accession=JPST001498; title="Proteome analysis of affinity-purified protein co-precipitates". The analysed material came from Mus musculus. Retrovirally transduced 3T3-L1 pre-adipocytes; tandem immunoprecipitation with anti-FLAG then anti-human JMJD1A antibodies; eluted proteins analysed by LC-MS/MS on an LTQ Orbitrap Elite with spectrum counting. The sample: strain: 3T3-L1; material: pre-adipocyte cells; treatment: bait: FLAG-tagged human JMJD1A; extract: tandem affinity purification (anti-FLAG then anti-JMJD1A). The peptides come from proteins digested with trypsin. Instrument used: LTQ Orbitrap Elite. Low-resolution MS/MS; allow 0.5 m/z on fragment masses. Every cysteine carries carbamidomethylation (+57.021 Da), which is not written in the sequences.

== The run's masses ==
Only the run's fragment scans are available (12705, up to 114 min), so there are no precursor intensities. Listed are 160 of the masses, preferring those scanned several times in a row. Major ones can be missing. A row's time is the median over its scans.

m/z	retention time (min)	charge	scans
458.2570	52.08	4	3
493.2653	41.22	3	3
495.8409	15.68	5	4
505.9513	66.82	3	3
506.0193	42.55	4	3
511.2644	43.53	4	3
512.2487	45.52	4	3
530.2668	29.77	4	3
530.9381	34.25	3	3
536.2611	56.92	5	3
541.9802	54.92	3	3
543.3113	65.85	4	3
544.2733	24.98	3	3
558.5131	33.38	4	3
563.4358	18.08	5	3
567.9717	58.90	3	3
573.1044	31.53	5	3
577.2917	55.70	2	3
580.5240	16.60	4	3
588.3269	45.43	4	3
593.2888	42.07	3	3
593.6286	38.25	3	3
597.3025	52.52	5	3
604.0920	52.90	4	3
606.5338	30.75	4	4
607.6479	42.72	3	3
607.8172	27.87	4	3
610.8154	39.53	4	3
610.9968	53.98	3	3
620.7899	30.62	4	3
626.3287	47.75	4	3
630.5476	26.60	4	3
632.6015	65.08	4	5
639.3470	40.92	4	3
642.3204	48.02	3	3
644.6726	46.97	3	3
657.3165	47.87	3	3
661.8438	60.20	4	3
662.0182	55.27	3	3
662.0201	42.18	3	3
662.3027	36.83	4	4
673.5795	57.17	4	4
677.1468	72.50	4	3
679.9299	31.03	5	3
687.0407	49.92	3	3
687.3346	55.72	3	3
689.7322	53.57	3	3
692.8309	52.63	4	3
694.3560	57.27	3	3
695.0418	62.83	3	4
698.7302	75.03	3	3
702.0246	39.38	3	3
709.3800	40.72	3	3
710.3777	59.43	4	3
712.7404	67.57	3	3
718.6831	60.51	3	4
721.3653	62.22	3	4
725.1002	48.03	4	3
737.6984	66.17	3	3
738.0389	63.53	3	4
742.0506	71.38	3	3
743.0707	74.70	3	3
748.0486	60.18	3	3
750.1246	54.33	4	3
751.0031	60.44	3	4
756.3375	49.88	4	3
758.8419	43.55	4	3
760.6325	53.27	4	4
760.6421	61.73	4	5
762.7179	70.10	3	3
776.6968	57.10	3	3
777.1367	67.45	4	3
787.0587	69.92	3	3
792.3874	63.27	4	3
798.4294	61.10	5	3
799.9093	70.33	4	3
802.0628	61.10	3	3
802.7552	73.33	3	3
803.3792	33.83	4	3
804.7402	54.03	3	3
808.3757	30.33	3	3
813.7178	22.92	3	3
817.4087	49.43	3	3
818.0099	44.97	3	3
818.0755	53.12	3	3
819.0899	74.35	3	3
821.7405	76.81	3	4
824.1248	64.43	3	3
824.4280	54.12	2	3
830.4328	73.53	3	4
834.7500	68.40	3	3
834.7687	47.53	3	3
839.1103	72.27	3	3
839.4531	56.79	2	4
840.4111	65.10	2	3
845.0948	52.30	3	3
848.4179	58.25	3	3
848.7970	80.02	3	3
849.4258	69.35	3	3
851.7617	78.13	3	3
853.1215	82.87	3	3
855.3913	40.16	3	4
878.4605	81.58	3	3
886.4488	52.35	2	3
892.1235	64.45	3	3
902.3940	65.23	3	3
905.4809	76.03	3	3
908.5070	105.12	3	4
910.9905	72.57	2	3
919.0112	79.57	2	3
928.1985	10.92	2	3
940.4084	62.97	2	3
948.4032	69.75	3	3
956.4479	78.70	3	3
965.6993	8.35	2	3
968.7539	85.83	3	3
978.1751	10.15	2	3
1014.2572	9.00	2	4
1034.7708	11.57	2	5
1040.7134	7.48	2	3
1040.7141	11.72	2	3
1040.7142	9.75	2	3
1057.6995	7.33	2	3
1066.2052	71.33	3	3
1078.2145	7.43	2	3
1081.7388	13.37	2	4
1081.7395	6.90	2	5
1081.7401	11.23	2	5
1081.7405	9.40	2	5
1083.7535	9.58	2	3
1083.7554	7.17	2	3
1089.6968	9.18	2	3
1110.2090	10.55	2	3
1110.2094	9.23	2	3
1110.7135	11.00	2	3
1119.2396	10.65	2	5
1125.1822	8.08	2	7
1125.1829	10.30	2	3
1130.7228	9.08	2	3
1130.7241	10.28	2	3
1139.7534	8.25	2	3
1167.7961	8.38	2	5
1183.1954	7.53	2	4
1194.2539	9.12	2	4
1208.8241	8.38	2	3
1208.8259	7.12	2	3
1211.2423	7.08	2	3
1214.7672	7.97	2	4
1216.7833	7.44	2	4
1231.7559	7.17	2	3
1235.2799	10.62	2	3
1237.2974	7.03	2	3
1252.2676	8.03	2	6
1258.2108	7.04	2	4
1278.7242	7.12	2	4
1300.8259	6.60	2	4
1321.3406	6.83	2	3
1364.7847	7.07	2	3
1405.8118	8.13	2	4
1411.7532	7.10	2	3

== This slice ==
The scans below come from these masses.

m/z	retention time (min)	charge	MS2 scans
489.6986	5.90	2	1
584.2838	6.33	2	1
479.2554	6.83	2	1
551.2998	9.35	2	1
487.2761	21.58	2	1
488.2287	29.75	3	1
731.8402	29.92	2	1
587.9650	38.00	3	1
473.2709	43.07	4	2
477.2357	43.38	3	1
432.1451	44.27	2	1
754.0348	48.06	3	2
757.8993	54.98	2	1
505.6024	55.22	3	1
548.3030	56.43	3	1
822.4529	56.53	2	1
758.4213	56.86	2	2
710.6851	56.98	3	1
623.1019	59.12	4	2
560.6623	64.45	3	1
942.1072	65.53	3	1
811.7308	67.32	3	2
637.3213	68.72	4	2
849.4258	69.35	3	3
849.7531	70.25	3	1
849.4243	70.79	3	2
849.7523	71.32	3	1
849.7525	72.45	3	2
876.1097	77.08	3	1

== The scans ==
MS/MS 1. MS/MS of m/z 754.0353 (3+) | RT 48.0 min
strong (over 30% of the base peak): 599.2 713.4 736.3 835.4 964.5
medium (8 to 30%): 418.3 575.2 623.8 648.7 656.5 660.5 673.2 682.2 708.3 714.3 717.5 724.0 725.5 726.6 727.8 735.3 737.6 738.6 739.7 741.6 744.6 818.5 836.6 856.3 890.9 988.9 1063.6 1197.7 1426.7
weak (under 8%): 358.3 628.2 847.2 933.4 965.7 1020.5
Candidate sequences: {"SALRVEPEDAEVEPSNFAGSR": "90%"}
Assignments: y8 835.4; b13(2+) 713.4; y9 964.5; b11(2+) 599.2; b12(2+) 648.7; y8 M+1 836.6; y8(2+) 418.3; y20(3+) or a7 725.5; b6 656.5; y7 738.6; y10 1063.6; y8-NH3 818.5; b11 1197.7

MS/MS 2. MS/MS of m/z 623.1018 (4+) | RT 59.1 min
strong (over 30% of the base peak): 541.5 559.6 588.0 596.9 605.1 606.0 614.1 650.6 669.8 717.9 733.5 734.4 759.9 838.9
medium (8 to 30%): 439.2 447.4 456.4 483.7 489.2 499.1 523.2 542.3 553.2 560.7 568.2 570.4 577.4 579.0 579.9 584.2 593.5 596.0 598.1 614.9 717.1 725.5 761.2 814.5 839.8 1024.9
Candidate sequences: {"VLQSLGSEPIQYAVPVVKYDRK": "90%"}
Assignments: y17(3+) 650.6; y12(2+) 733.5; y11(2+) 669.8; y14(3+) 559.6; y10(2+) 588.0; y14(2+) 838.9; b5 541.5; y20(3+) 759.9; a6 570.4; b8 814.5; b5 M+1 542.3

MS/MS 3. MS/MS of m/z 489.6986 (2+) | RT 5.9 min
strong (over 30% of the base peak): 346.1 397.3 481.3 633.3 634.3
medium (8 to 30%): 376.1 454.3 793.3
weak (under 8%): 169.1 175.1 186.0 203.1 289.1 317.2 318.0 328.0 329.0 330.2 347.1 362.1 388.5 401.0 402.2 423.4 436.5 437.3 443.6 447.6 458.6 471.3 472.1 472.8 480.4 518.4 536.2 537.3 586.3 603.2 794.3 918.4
Candidate sequences: {"ANCPCSNR": "99%"}
Assignments: y5 633.3; y6(2+) 397.3; b3 346.1; y5 M+1 634.3; y6 793.3; y7(2+) 454.3; y3 376.1; b2 186.0; y6 M+1 794.3; b3-NH3 329.0; y4 536.2; y5(2+) 317.2; b5 603.2; y2 289.1; b3-H2O 328.0; y1 175.1; b2-NH3 169.1

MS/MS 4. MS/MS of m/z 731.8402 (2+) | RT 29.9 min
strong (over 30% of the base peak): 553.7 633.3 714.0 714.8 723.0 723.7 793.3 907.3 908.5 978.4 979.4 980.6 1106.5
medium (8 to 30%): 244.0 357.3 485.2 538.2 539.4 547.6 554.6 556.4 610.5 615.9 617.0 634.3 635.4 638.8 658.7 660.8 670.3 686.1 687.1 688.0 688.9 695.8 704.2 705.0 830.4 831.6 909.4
Compared with scan 3, the neutral mass is about 484.28 Da heavier. Shared peaks include scan 3's y5 and y6. Moved by the same mass: scan 3's b2 to 670.3 (b6 here), b3 to 830.4 (b7 here).
Candidate sequences: {"WGIKANCPCSNR": "99%"}
Assignments: y8 978.4; prec-H2O(2+) 723.0; y9(2+) 553.7; y5 633.3; y7 907.3; y8 M+1 979.4; y6 793.3; y9 1106.5; b5 556.4; b2 244.0; y10(2+) 610.5; b6 670.3; y11(2+) 638.8; b7 830.4; y5 M+1 634.3; b3 357.3; b5-NH3 539.4; b4 485.2

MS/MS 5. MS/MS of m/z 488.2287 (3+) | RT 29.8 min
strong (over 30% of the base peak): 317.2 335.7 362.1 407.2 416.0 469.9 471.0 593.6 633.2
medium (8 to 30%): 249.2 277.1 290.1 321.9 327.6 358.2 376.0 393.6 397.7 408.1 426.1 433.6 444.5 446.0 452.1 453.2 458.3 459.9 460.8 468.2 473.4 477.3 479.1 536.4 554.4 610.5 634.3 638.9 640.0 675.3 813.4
The same neutral mass as scan 4, in a different charge state and at about the same time. Recurring here: that scan's y5, y10(2+) and y11(2+).
Candidate sequences: {"WGIKANCPCSNR": "99%"}
Assignments: y5 633.2; b7(2+) 416.0; y5(2+) 317.2; b6(2+) 335.7; y11(2+) 638.9; y3 376.0; y5 M+1 634.3; b4-NH3 468.2; y10(2+) 610.5; y4 536.4; y3-H2O 358.2

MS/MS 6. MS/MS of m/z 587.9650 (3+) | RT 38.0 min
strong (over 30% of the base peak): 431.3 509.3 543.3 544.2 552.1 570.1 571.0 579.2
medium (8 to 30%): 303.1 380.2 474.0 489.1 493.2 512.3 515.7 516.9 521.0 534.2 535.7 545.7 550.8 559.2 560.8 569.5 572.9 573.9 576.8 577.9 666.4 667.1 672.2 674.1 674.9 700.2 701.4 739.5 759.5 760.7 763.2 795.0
Candidate sequences: {"PSTQEPVTYSQLQQR": "99%"}
Assignments: y4 544.2; b5 543.3; y3 431.3; b10(2+) 545.7; y2 303.1; y8(2+) 512.3; y5 672.2; y11(2+) 674.9; y6 759.5

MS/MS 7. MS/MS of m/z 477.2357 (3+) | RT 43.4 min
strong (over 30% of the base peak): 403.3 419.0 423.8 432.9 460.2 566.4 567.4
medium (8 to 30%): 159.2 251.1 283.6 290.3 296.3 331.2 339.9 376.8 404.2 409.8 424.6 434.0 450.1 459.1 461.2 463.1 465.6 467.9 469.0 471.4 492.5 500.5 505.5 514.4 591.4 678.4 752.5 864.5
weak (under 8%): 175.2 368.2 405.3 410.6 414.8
Candidate sequences: {"PIHDQSWYLDR": "99%"}
Assignments: y4 566.4; b7(2+) 432.9; y3 403.3; b7-H2O(2+) 423.8; y4 M+1 567.4; b5(2+) 296.3; b8-H2O(2+) 505.5; y3 M+1 404.2; b8(2+) 514.4; y5(2+) 376.8; b6 678.4; y2 290.3; b7 864.5; y5 752.5; prec-H2O(3+) 471.4; immonium W 159.2; b6(2+) 339.9; b5 591.4; y1 175.2

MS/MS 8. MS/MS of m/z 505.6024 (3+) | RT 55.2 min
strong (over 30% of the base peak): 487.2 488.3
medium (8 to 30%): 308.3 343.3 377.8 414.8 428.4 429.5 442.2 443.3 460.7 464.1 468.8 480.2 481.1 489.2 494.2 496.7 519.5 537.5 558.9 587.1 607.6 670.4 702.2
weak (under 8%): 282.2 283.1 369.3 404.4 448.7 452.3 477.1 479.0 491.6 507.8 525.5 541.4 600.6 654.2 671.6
Candidate sequences: {"TLQVNCEEIPALK": "99%"}
Assignments: y6 670.4; y4 428.4; b4 442.2; y9(2+) 537.5; y8(2+) 480.2; b3 343.3; y10(2+) 587.1; y5 541.4; y6 M+1 671.6

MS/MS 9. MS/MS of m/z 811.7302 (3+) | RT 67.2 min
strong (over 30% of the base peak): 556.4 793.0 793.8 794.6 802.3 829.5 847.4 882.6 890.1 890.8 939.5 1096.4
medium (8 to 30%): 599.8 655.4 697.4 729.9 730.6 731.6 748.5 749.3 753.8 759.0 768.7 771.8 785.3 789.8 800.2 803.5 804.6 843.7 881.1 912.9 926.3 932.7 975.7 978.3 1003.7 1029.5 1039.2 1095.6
Candidate sequences: {"QQSGEAFVQDDSCVNIVAQLPK": "90%"}
Assignments: y14(2+) 793.8; b17(2+) 939.5; y5 556.4; b16(2+) 890.1; y8 882.6; b8 847.4; b16-H2O(2+) 881.1; y15(2+) 843.7; b20(2+) 1095.6; y13(2+) 729.9; b19(2+) 1039.2; b7 748.5; y7 768.7; y6 655.4

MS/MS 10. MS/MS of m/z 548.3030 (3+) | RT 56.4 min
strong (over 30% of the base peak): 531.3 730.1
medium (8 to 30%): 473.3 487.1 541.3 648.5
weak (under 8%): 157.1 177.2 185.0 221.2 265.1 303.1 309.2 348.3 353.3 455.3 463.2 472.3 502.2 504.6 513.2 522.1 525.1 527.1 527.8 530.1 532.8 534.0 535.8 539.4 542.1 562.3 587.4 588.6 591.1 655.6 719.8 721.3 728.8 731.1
Candidate sequences: {"ALYDVGDIVHSVRAK": "99%"}
Assignments: y13(2+) 730.1; y12(2+) 648.5; y4 473.3; y10(2+) 541.3; y13(3+) 487.1; y11(2+) 591.1; b2 185.0; b5 562.3

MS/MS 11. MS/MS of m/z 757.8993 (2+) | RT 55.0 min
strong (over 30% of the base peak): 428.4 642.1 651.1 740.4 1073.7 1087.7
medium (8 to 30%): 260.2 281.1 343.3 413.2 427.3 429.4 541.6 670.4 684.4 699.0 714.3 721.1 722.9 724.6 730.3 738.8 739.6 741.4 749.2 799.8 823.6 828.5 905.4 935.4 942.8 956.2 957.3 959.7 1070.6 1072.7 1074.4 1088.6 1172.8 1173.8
The same neutral mass as scan 8, in a different charge state and at about the same time. The peaks in common include scan 8's b3, y4 and y5.
Candidate sequences: {"TLQVNCEEIPALK": "99%"}
Assignments: y4 428.4; y9 1073.7; b9 1087.7; y11(2+) 651.1; y11-H2O(2+) 642.1; b9 M+1 1088.6; b9-NH3 1070.6; b3 343.3; y8 959.7; y10 1172.8; prec-H2O(2+) 749.2; y5 541.6; y4 M+1 429.4; y2 260.2; b7-NH3 828.5

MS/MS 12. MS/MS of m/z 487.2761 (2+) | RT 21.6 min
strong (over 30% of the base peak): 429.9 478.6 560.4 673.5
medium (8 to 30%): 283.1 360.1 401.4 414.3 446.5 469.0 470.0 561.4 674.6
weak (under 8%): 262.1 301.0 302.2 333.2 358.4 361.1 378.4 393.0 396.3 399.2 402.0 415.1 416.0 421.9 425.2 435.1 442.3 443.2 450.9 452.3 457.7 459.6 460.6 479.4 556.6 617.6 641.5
Candidate sequences: {"DGKLNLASR": "99%"}
Assignments: y8(2+) 429.9; prec-H2O(2+) 478.6; y6 673.5; y5 560.4; y6 M+1 674.6; b4 414.3; b3-H2O 283.1; y7(2+) 401.4; y5 M+1 561.4; y4 446.5; y3 333.2; b4-H2O 396.3; b6 641.5; y2 262.1

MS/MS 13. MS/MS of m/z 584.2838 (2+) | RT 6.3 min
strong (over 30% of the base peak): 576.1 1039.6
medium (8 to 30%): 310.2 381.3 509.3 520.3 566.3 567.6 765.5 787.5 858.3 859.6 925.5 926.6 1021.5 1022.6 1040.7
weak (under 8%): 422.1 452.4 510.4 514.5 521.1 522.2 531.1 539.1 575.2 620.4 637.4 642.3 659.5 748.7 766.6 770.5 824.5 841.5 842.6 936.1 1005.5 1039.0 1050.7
Candidate sequences: {"KNCQQGAAYK": "99%"}
Assignments: y9 1039.6; y9 M+1 1040.7; b8 858.3; y8 925.5; b9 1021.5; y2 310.2; y5 509.3; b9 M+1 1022.6; y9(2+) 520.3; y3 381.3; b7 787.5; y7 765.5; y8 M+1 926.6; y6 637.4; b8-NH3 841.5; b5 659.5; y7 M+1 766.6; y4 452.4; b5-NH3 642.3; y6-NH3 620.4; y5 M+1 510.4; b8-NH3 M+1 842.6; b7-NH3 770.5

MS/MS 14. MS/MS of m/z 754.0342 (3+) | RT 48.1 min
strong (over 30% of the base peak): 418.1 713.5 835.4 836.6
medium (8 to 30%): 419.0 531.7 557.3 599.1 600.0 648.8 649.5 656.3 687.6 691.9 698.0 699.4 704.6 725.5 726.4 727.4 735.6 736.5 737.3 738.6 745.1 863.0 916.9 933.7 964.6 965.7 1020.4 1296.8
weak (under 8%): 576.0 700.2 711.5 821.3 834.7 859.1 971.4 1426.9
The same precursor as scan 1 and at about the same time. Recurring here: scan 1's b6, b12(2+), b13(2+), y7, y8, y8(2+) and y9.
Candidate sequences: {"SALRVEPEDAEVEPSNFAGSR": "90%"}
Assignments: b13(2+) 713.5; y8 835.4; y8 M+1 836.6; y8(2+) 418.1; y9 964.6; b6 656.3; b12(2+) 648.8; y7 738.6; y9 M+1 965.7; y17(2+) 916.9; b7-NH3 736.5; b13-H2O(2+) 704.6; b12 1296.8; b18(2+) 971.4

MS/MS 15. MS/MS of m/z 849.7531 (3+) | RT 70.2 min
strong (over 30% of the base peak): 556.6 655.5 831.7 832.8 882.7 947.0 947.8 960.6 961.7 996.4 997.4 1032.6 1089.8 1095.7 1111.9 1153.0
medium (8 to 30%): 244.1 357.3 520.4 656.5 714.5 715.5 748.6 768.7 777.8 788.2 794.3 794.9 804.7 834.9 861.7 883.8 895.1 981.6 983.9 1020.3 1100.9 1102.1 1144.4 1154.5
Compared with scan 9, the neutral mass is about 114.07 Da heavier. Shared peaks include that scan's y5, y6, y7, y8 and y14(2+). Moved by the same mass, divided by the ion's charge: that scan's b16(2+) to 947.0 (b17(2+) here), b17(2+) to 996.4 (b18(2+) here), b20(2+) to 1153.0 (b21(2+) here).
Candidate sequences: {"LQQSGEAFVQ(+0.98)DDSCVNIVAQLPK": "65%", "LQQSGEAFVQDDSCVN(+0.98)IVAQLPK": "20%"}
Too few site-determining ions to place the modification firmly.
Assignments for the first candidate: b21(2+) 1153.0; y6 655.5; y8 882.7; b17(2+) 947.0; y20(2+) 1089.8; b9 960.6; y5 556.6; b9 M+1 961.7; b18(2+) 996.4; y6 M+1 656.5; y8 M+1 883.8; b7 714.5; y2 244.1; y9 981.6; y3 357.3; y14(2+) 794.3; b8 861.7; y7 768.7; b7 M+1 715.5

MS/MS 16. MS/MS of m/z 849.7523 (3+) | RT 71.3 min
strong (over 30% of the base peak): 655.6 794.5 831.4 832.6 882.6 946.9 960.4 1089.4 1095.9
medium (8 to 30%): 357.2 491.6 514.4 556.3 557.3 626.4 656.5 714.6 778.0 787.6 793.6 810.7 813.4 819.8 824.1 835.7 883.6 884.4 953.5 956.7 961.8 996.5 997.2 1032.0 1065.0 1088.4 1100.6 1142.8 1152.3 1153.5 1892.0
Against scan 9, this peptide measures about 114.07 Da heavier. The peaks in common include scan 9's y5 and y6. Moved by the same mass, divided by the ion's charge: that scan's b16(2+) to 946.9 (b17(2+) here), b17(2+) to 996.5 (b18(2+) here), b19(2+) to 1095.9 (b20(2+) here), b20(2+) to 1152.3 (b21(2+) here).
Candidate sequences: {"LQQSGEAFVQDDSCVN(+0.98)IVAQLPK": "90%"}
Assignments: b17(2+) 946.9; b9 960.4; y14(2+) 794.5; y20(2+) 1089.4; b20(2+) 1095.9; y6 655.6; y3 357.2; b10 1088.4; y5 556.3; b19(2+) 1032.0; b21(2+) 1152.3; b18(2+) 996.5; b5 514.4; b15-H2O(2+) 824.1; y10 1142.8

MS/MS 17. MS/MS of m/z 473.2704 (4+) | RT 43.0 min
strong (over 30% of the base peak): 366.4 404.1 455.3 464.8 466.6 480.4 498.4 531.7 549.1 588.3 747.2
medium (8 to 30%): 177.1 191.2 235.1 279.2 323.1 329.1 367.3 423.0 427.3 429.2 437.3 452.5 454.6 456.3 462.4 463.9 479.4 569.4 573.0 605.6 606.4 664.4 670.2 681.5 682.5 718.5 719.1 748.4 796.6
Candidate sequences: {"KGLVGPELHDRLLSAER": "99%"}
Assignments: y16(3+) 588.3; y10(3+) 404.1; y9(2+) 549.1; y13(2+) 747.2; y14(3+) 531.7; y13(3+) 498.4; b5 455.3; y9(3+) 366.4; y8(2+) 480.4; b9(2+) 466.6; b7 681.5; y14(2+) 796.6; y12(2+) 718.5; y10(2+) 605.6; y4 462.4; b5 M+1 456.3; y7(2+) 423.0; y11(2+) 670.2; b7 M+1 682.5; b16(3+) 573.0; b7-NH3 664.4; b5-H2O 437.3

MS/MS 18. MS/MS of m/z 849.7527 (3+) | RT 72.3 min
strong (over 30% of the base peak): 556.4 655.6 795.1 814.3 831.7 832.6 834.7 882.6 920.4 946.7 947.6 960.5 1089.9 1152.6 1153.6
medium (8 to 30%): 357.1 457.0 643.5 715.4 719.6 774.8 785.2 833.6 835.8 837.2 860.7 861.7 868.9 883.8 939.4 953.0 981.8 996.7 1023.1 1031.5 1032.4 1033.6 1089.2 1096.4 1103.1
The same precursor as scan 16. A modification may sit on another residue here, which would move the fragments between the two sites. Shared peaks include scan 16's b9, b18(2+), b21(2+), y3, y5, y6 and y20(2+).
Candidate sequences: {"LQQSGEAFVQ(+0.98)DDSCVNIVAQLPK": "85%"}
Assignments: y21(2+) 1153.6; y5 556.4; y6 655.6; b9 960.5; y8 882.6; y20(2+) 1089.9; b21(2+) 1152.6; b18(2+) 996.7; y3 357.1; y8 M+1 883.8; y17(2+) 953.0; b8 861.7; b14-H2O(2+) 774.8; b6 643.5; b19-H2O(2+) 1023.1; y9 981.8; b20(2+) 1096.4

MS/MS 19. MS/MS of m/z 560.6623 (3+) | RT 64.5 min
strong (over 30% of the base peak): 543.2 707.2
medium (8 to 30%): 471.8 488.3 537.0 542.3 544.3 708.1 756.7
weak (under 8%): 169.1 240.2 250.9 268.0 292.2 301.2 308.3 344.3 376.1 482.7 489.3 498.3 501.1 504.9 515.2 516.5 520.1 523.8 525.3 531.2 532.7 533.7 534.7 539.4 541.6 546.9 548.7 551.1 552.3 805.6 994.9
Candidate sequences: {"APVPASELLDAKILSR": "90%"}
Assignments: y13(2+) 707.2; y14(2+) 756.7; y4 488.3; y13(3+) 471.8; y15(3+) 537.0; b3 268.0; y4 M+1 489.3; b11(2+) 532.7; b2 169.1; y6(2+) 344.3

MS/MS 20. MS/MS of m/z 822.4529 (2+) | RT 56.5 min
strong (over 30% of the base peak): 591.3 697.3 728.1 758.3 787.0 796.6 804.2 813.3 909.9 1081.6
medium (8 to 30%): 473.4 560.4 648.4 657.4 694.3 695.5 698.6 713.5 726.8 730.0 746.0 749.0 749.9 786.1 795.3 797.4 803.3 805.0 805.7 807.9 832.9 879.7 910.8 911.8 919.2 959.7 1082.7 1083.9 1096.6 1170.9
Candidate sequences: {"ALYDVGDIVHSVRAK selected as M+1": "99%"}
Assignments: prec-H2O(2+) 813.3; y10 1081.6; y11(2+) or a6 591.3; y7 796.6; y6 697.3; y8 909.9; y5 560.4; y10 M+1 1082.7; y8 M+1 910.8; y12(2+) 648.4; y4 473.4; y13(2+) 730.0; y7 M+1 797.4

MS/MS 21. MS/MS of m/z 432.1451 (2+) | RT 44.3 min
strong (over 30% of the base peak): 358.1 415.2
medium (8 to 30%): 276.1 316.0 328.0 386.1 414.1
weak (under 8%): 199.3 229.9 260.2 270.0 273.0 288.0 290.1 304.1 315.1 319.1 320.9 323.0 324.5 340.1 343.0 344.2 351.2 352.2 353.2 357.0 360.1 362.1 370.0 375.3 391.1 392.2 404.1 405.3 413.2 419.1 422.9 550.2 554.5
Candidate sequences: no confident match

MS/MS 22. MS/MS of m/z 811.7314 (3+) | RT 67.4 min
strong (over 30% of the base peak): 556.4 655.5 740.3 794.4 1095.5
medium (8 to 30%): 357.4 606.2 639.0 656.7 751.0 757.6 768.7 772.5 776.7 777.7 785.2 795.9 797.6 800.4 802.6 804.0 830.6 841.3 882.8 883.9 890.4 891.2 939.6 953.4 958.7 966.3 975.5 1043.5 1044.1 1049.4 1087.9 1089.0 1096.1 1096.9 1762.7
The same precursor as scan 9 and at about the same time. Recurring here: scan 9's b16(2+), b17(2+), b20(2+), y5, y6, y7 and y8.
Candidate sequences: {"QQSGEAFVQDDSCVNIVAQLPK": "90%"}
Assignments: y6 655.5; b20(2+) 1095.5; y5 556.4; b14(2+) 776.7; b16(2+) 890.4; b17(2+) 939.6; y7 768.7; b18-H2O(2+) 966.3; y3 357.4; b9 975.5; y8 882.8; y20(2+) 1089.0; y11-H2O(2+) 606.2

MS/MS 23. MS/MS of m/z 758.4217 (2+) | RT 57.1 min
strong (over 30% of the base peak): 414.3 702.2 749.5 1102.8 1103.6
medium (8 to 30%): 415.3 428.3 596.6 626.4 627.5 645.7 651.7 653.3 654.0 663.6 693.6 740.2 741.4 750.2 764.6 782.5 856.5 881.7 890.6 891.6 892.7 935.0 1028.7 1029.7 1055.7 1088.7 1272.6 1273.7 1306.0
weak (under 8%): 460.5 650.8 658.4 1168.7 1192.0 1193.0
Candidate sequences: {"LPNYFVRPDLGPK": "99%"}
Assignments: b9 1102.8; y4 414.3; y12(2+) 702.2; b9 M+1 1103.6; prec-H2O(2+) 749.5; y7 782.5; y9 1028.7; y8 881.7; y4 M+1 415.3; y6 626.4; b7 890.6; b11 1272.6; y11 1306.0; y10(2+) 596.6; a4 460.5; y10 1192.0

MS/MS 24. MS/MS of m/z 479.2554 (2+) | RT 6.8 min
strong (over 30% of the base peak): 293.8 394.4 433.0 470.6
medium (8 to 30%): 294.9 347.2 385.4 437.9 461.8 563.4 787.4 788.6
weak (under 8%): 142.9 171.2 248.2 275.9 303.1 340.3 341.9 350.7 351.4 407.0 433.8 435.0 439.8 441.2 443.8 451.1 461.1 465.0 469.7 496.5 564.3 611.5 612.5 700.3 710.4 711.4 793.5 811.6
Candidate sequences: {"AVSHTDVTK": "99%"}
Assignments: y7(2+) 394.4; prec-H2O(2+) 470.6; y7 787.4; y3 347.2; y7-H2O(2+) 385.4; y7 M+1 788.6; y5 563.4; y6(2+) 350.7; y8(2+) 443.8; b2 171.2; y2 248.2; b7 710.4; b8-H2O 793.5

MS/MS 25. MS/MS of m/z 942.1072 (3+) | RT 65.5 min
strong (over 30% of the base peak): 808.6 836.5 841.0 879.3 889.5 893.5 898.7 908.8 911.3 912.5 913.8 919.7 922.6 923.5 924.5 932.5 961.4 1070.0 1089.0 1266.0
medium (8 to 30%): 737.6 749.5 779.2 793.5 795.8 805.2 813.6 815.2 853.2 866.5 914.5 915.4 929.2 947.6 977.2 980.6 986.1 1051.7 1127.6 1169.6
Candidate sequences: {"EKLCYVALDFEQEM(+15.99)ATAASSSSLEK selected as M+1": "75%", "EKLCYVALDFEQ(+0.98)EM(+15.99)ATAASSSSLEK": "5%"}
The 1 Da shift has two readings: isotope or deamidation.
Assignments for the first candidate: y9 879.3; y8 808.6; b15(2+) 922.6; y10 or y18(2+) 980.6; y11 1051.7; y16(2+) 866.5; y7 737.6; b13(2+) 813.6; b6 793.5

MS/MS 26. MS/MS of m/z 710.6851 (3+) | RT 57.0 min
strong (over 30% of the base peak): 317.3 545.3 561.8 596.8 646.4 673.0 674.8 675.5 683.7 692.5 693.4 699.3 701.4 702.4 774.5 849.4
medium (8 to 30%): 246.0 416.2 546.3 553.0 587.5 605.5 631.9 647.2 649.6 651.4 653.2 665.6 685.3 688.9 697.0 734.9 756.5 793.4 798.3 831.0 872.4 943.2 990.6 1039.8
Candidate sequences: {"FSLKEFGETTSEQTEVAAR": "99%"}
Assignments: y5 545.3; y7 774.5; y6 646.4; y3 317.3; y11(2+) 596.8; b17(2+) 943.2; y9 990.6; y4 416.2; y7-H2O 756.5; b5-H2O 587.5; b5 or b11-H2O(2+) 605.5; b9 1039.8; y2 246.0; b14(2+) 793.4

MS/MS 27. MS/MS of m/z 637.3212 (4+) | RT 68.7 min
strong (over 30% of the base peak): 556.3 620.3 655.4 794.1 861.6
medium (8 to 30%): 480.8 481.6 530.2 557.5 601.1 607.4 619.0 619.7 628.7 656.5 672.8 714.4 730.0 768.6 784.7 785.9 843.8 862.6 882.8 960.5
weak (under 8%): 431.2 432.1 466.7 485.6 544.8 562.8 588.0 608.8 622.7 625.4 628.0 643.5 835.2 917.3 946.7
Against scan 16, this peptide measures about 0.98 Da lighter. Recurring here: scan 16's b9, b17(2+), y5, y6 and y14(2+).
Candidate sequences: {"LQQSGEAFVQDDSCVNIVAQLPK": "99%"}
Assignments: y14(2+) 794.1; y6 655.4; b8 861.6; y5 556.3; y15(2+) 843.8; y13(2+) 730.0; b7 714.4; b8 M+1 862.6; b9 960.5; y6 M+1 656.5; y5 M+1 557.5; y12(2+) 672.8; y8 882.8; y7 768.6; b6-H2O 625.4; b17(2+) 946.7; b6 643.5

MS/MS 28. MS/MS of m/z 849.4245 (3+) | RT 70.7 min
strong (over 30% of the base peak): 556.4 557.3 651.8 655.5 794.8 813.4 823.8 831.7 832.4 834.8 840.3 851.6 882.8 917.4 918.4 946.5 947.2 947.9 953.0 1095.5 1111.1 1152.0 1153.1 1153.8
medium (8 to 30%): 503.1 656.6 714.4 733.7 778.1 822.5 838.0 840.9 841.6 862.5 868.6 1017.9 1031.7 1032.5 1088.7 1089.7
Same neutral mass as scan 27, at another charge, but 2 min later. Recurring here: that scan's b7, b17(2+), y5, y6 and y8.
Candidate sequences: {"LQQSGEAFVQDDSCVNIVAQLPK": "90%"}
Assignments: y21(2+) 1153.1; y5 556.4; b21(2+) 1152.0; b20(2+) 1095.5; y6 655.5; y16(2+) 917.4; b17(2+) 946.5; y8 882.8; b10 1088.7; b19(2+) 1031.7; b7 714.4

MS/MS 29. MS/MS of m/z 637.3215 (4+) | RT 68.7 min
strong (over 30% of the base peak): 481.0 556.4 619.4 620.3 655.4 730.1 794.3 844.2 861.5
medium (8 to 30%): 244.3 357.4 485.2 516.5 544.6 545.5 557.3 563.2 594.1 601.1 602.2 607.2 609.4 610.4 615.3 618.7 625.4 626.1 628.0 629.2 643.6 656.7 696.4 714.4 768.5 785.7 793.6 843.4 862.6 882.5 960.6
The same precursor as scan 27 and at about the same time. The peaks in common include that scan's b8, b9, y5, y6, y7, y8, y13(2+) and y14(2+).
Candidate sequences: {"LQQSGEAFVQDDSCVNIVAQLPK": "99%"}
Assignments: y14(2+) 794.3; y6 655.4; b9(2+) 481.0; b8 861.5; y5 556.4; y13(2+) 730.1; b7 714.4; b9 960.6; y5 M+1 557.3; y8 882.5; y3 357.4; y2 244.3; b7-H2O 696.4; b8 M+1 862.6; b11(2+) 602.2; y15(2+) or b8-H2O 843.4; b6-H2O 625.4; y7 768.5

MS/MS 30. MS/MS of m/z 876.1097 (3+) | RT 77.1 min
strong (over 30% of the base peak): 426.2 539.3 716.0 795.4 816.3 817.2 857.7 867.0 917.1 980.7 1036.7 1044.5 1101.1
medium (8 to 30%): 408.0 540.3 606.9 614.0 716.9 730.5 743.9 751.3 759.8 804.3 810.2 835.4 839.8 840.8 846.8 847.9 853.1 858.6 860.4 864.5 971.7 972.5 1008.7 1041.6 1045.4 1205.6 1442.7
Candidate sequences: {"(-17.03)-QISNLQQSISDAEQRGENALKDAK": "90%"}
Assignments: y18(2+) 980.7; y19(2+) 1044.5; y15(2+) 816.3; b5 539.3; b7 795.4; y20(2+) 1101.1; b4 426.2; b5 M+1 540.3; y18-H2O(2+) 971.7

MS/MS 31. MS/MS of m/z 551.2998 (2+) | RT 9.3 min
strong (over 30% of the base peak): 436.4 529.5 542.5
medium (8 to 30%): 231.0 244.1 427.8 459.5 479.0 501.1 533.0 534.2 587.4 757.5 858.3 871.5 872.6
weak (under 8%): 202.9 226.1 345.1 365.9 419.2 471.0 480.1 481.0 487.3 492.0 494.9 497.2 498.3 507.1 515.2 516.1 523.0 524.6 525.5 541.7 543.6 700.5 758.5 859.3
Candidate sequences: {"TENGLKNTPK": "99%"}
Assignments: prec-H2O(2+) 542.5; y8(2+) 436.4; y8 871.5; b8 858.3; y5 587.4; y2 244.1; b2 231.0; y4 459.5; y9(2+) 501.1; y7 or b7 757.5; y8 M+1 872.6; b8 M+1 859.3; y6 700.5; b5-NH3 498.3; a5 487.3; b5-H2O 497.2; b5 515.2

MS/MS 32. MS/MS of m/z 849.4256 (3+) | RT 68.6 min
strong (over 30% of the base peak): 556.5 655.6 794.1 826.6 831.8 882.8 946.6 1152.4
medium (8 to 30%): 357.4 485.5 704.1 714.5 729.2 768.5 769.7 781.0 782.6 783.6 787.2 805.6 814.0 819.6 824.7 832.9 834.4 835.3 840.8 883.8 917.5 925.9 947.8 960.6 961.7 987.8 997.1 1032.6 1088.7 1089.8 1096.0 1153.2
The same neutral mass as scan 27, at another charge and at about the same time. The peaks in common include that scan's b7, b9, b17(2+), y5, y6, y7, y8 and y14(2+).
Candidate sequences: {"LQQSGEAFVQDDSCVNIVAQLPK": "90%"}
Assignments: b21(2+) 1152.4; b17(2+) 946.6; y6 655.6; y14(2+) 794.1; y8 882.8; y5 556.5; y4 485.5; y8 M+1 883.8; b9 960.6; b10 1088.7; y3 357.4; b9 M+1 961.7; y7 768.5; b10 M+1 1089.8; b14(2+) 783.6; b7 714.5

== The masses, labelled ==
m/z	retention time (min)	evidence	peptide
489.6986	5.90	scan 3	ANCPCSNR
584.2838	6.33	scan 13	KNCQQGAAYK
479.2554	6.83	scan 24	AVSHTDVTK
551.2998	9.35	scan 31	TENGLKNTPK
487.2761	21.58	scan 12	DGKLNLASR
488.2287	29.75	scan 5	WGIKANCPCSNR
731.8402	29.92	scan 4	WGIKANCPCSNR
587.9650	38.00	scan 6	PSTQEPVTYSQLQQR
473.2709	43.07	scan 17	KGLVGPELHDRLLSAER
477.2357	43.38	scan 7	PIHDQSWYLDR
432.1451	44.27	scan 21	not assigned
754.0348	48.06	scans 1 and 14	SALRVEPEDAEVEPSNFAGSR
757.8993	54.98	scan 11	TLQVNCEEIPALK
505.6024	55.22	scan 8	TLQVNCEEIPALK
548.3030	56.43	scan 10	ALYDVGDIVHSVRAK
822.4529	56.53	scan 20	ALYDVGDIVHSVRAK selected as M+1
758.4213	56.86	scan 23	LPNYFVRPDLGPK
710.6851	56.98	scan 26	FSLKEFGETTSEQTEVAAR
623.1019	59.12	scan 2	VLQSLGSEPIQYAVPVVKYDRK
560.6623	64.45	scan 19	APVPASELLDAKILSR
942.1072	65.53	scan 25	EKLCYVALDFEQEM(+15.99)ATAASSSSLEK selected as M+1 (uncertain)
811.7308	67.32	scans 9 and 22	QQSGEAFVQDDSCVNIVAQLPK
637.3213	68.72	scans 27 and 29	LQQSGEAFVQDDSCVNIVAQLPK
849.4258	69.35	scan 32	LQQSGEAFVQDDSCVNIVAQLPK
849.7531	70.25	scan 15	LQQSGEAFVQ(+0.98)DDSCVNIVAQLPK (site uncertain)
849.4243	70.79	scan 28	LQQSGEAFVQDDSCVNIVAQLPK
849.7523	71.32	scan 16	LQQSGEAFVQDDSCVN(+0.98)IVAQLPK
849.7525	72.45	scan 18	LQQSGEAFVQ(+0.98)DDSCVNIVAQLPK
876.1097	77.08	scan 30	(-17.03)-QISNLQQSISDAEQRGENALKDAK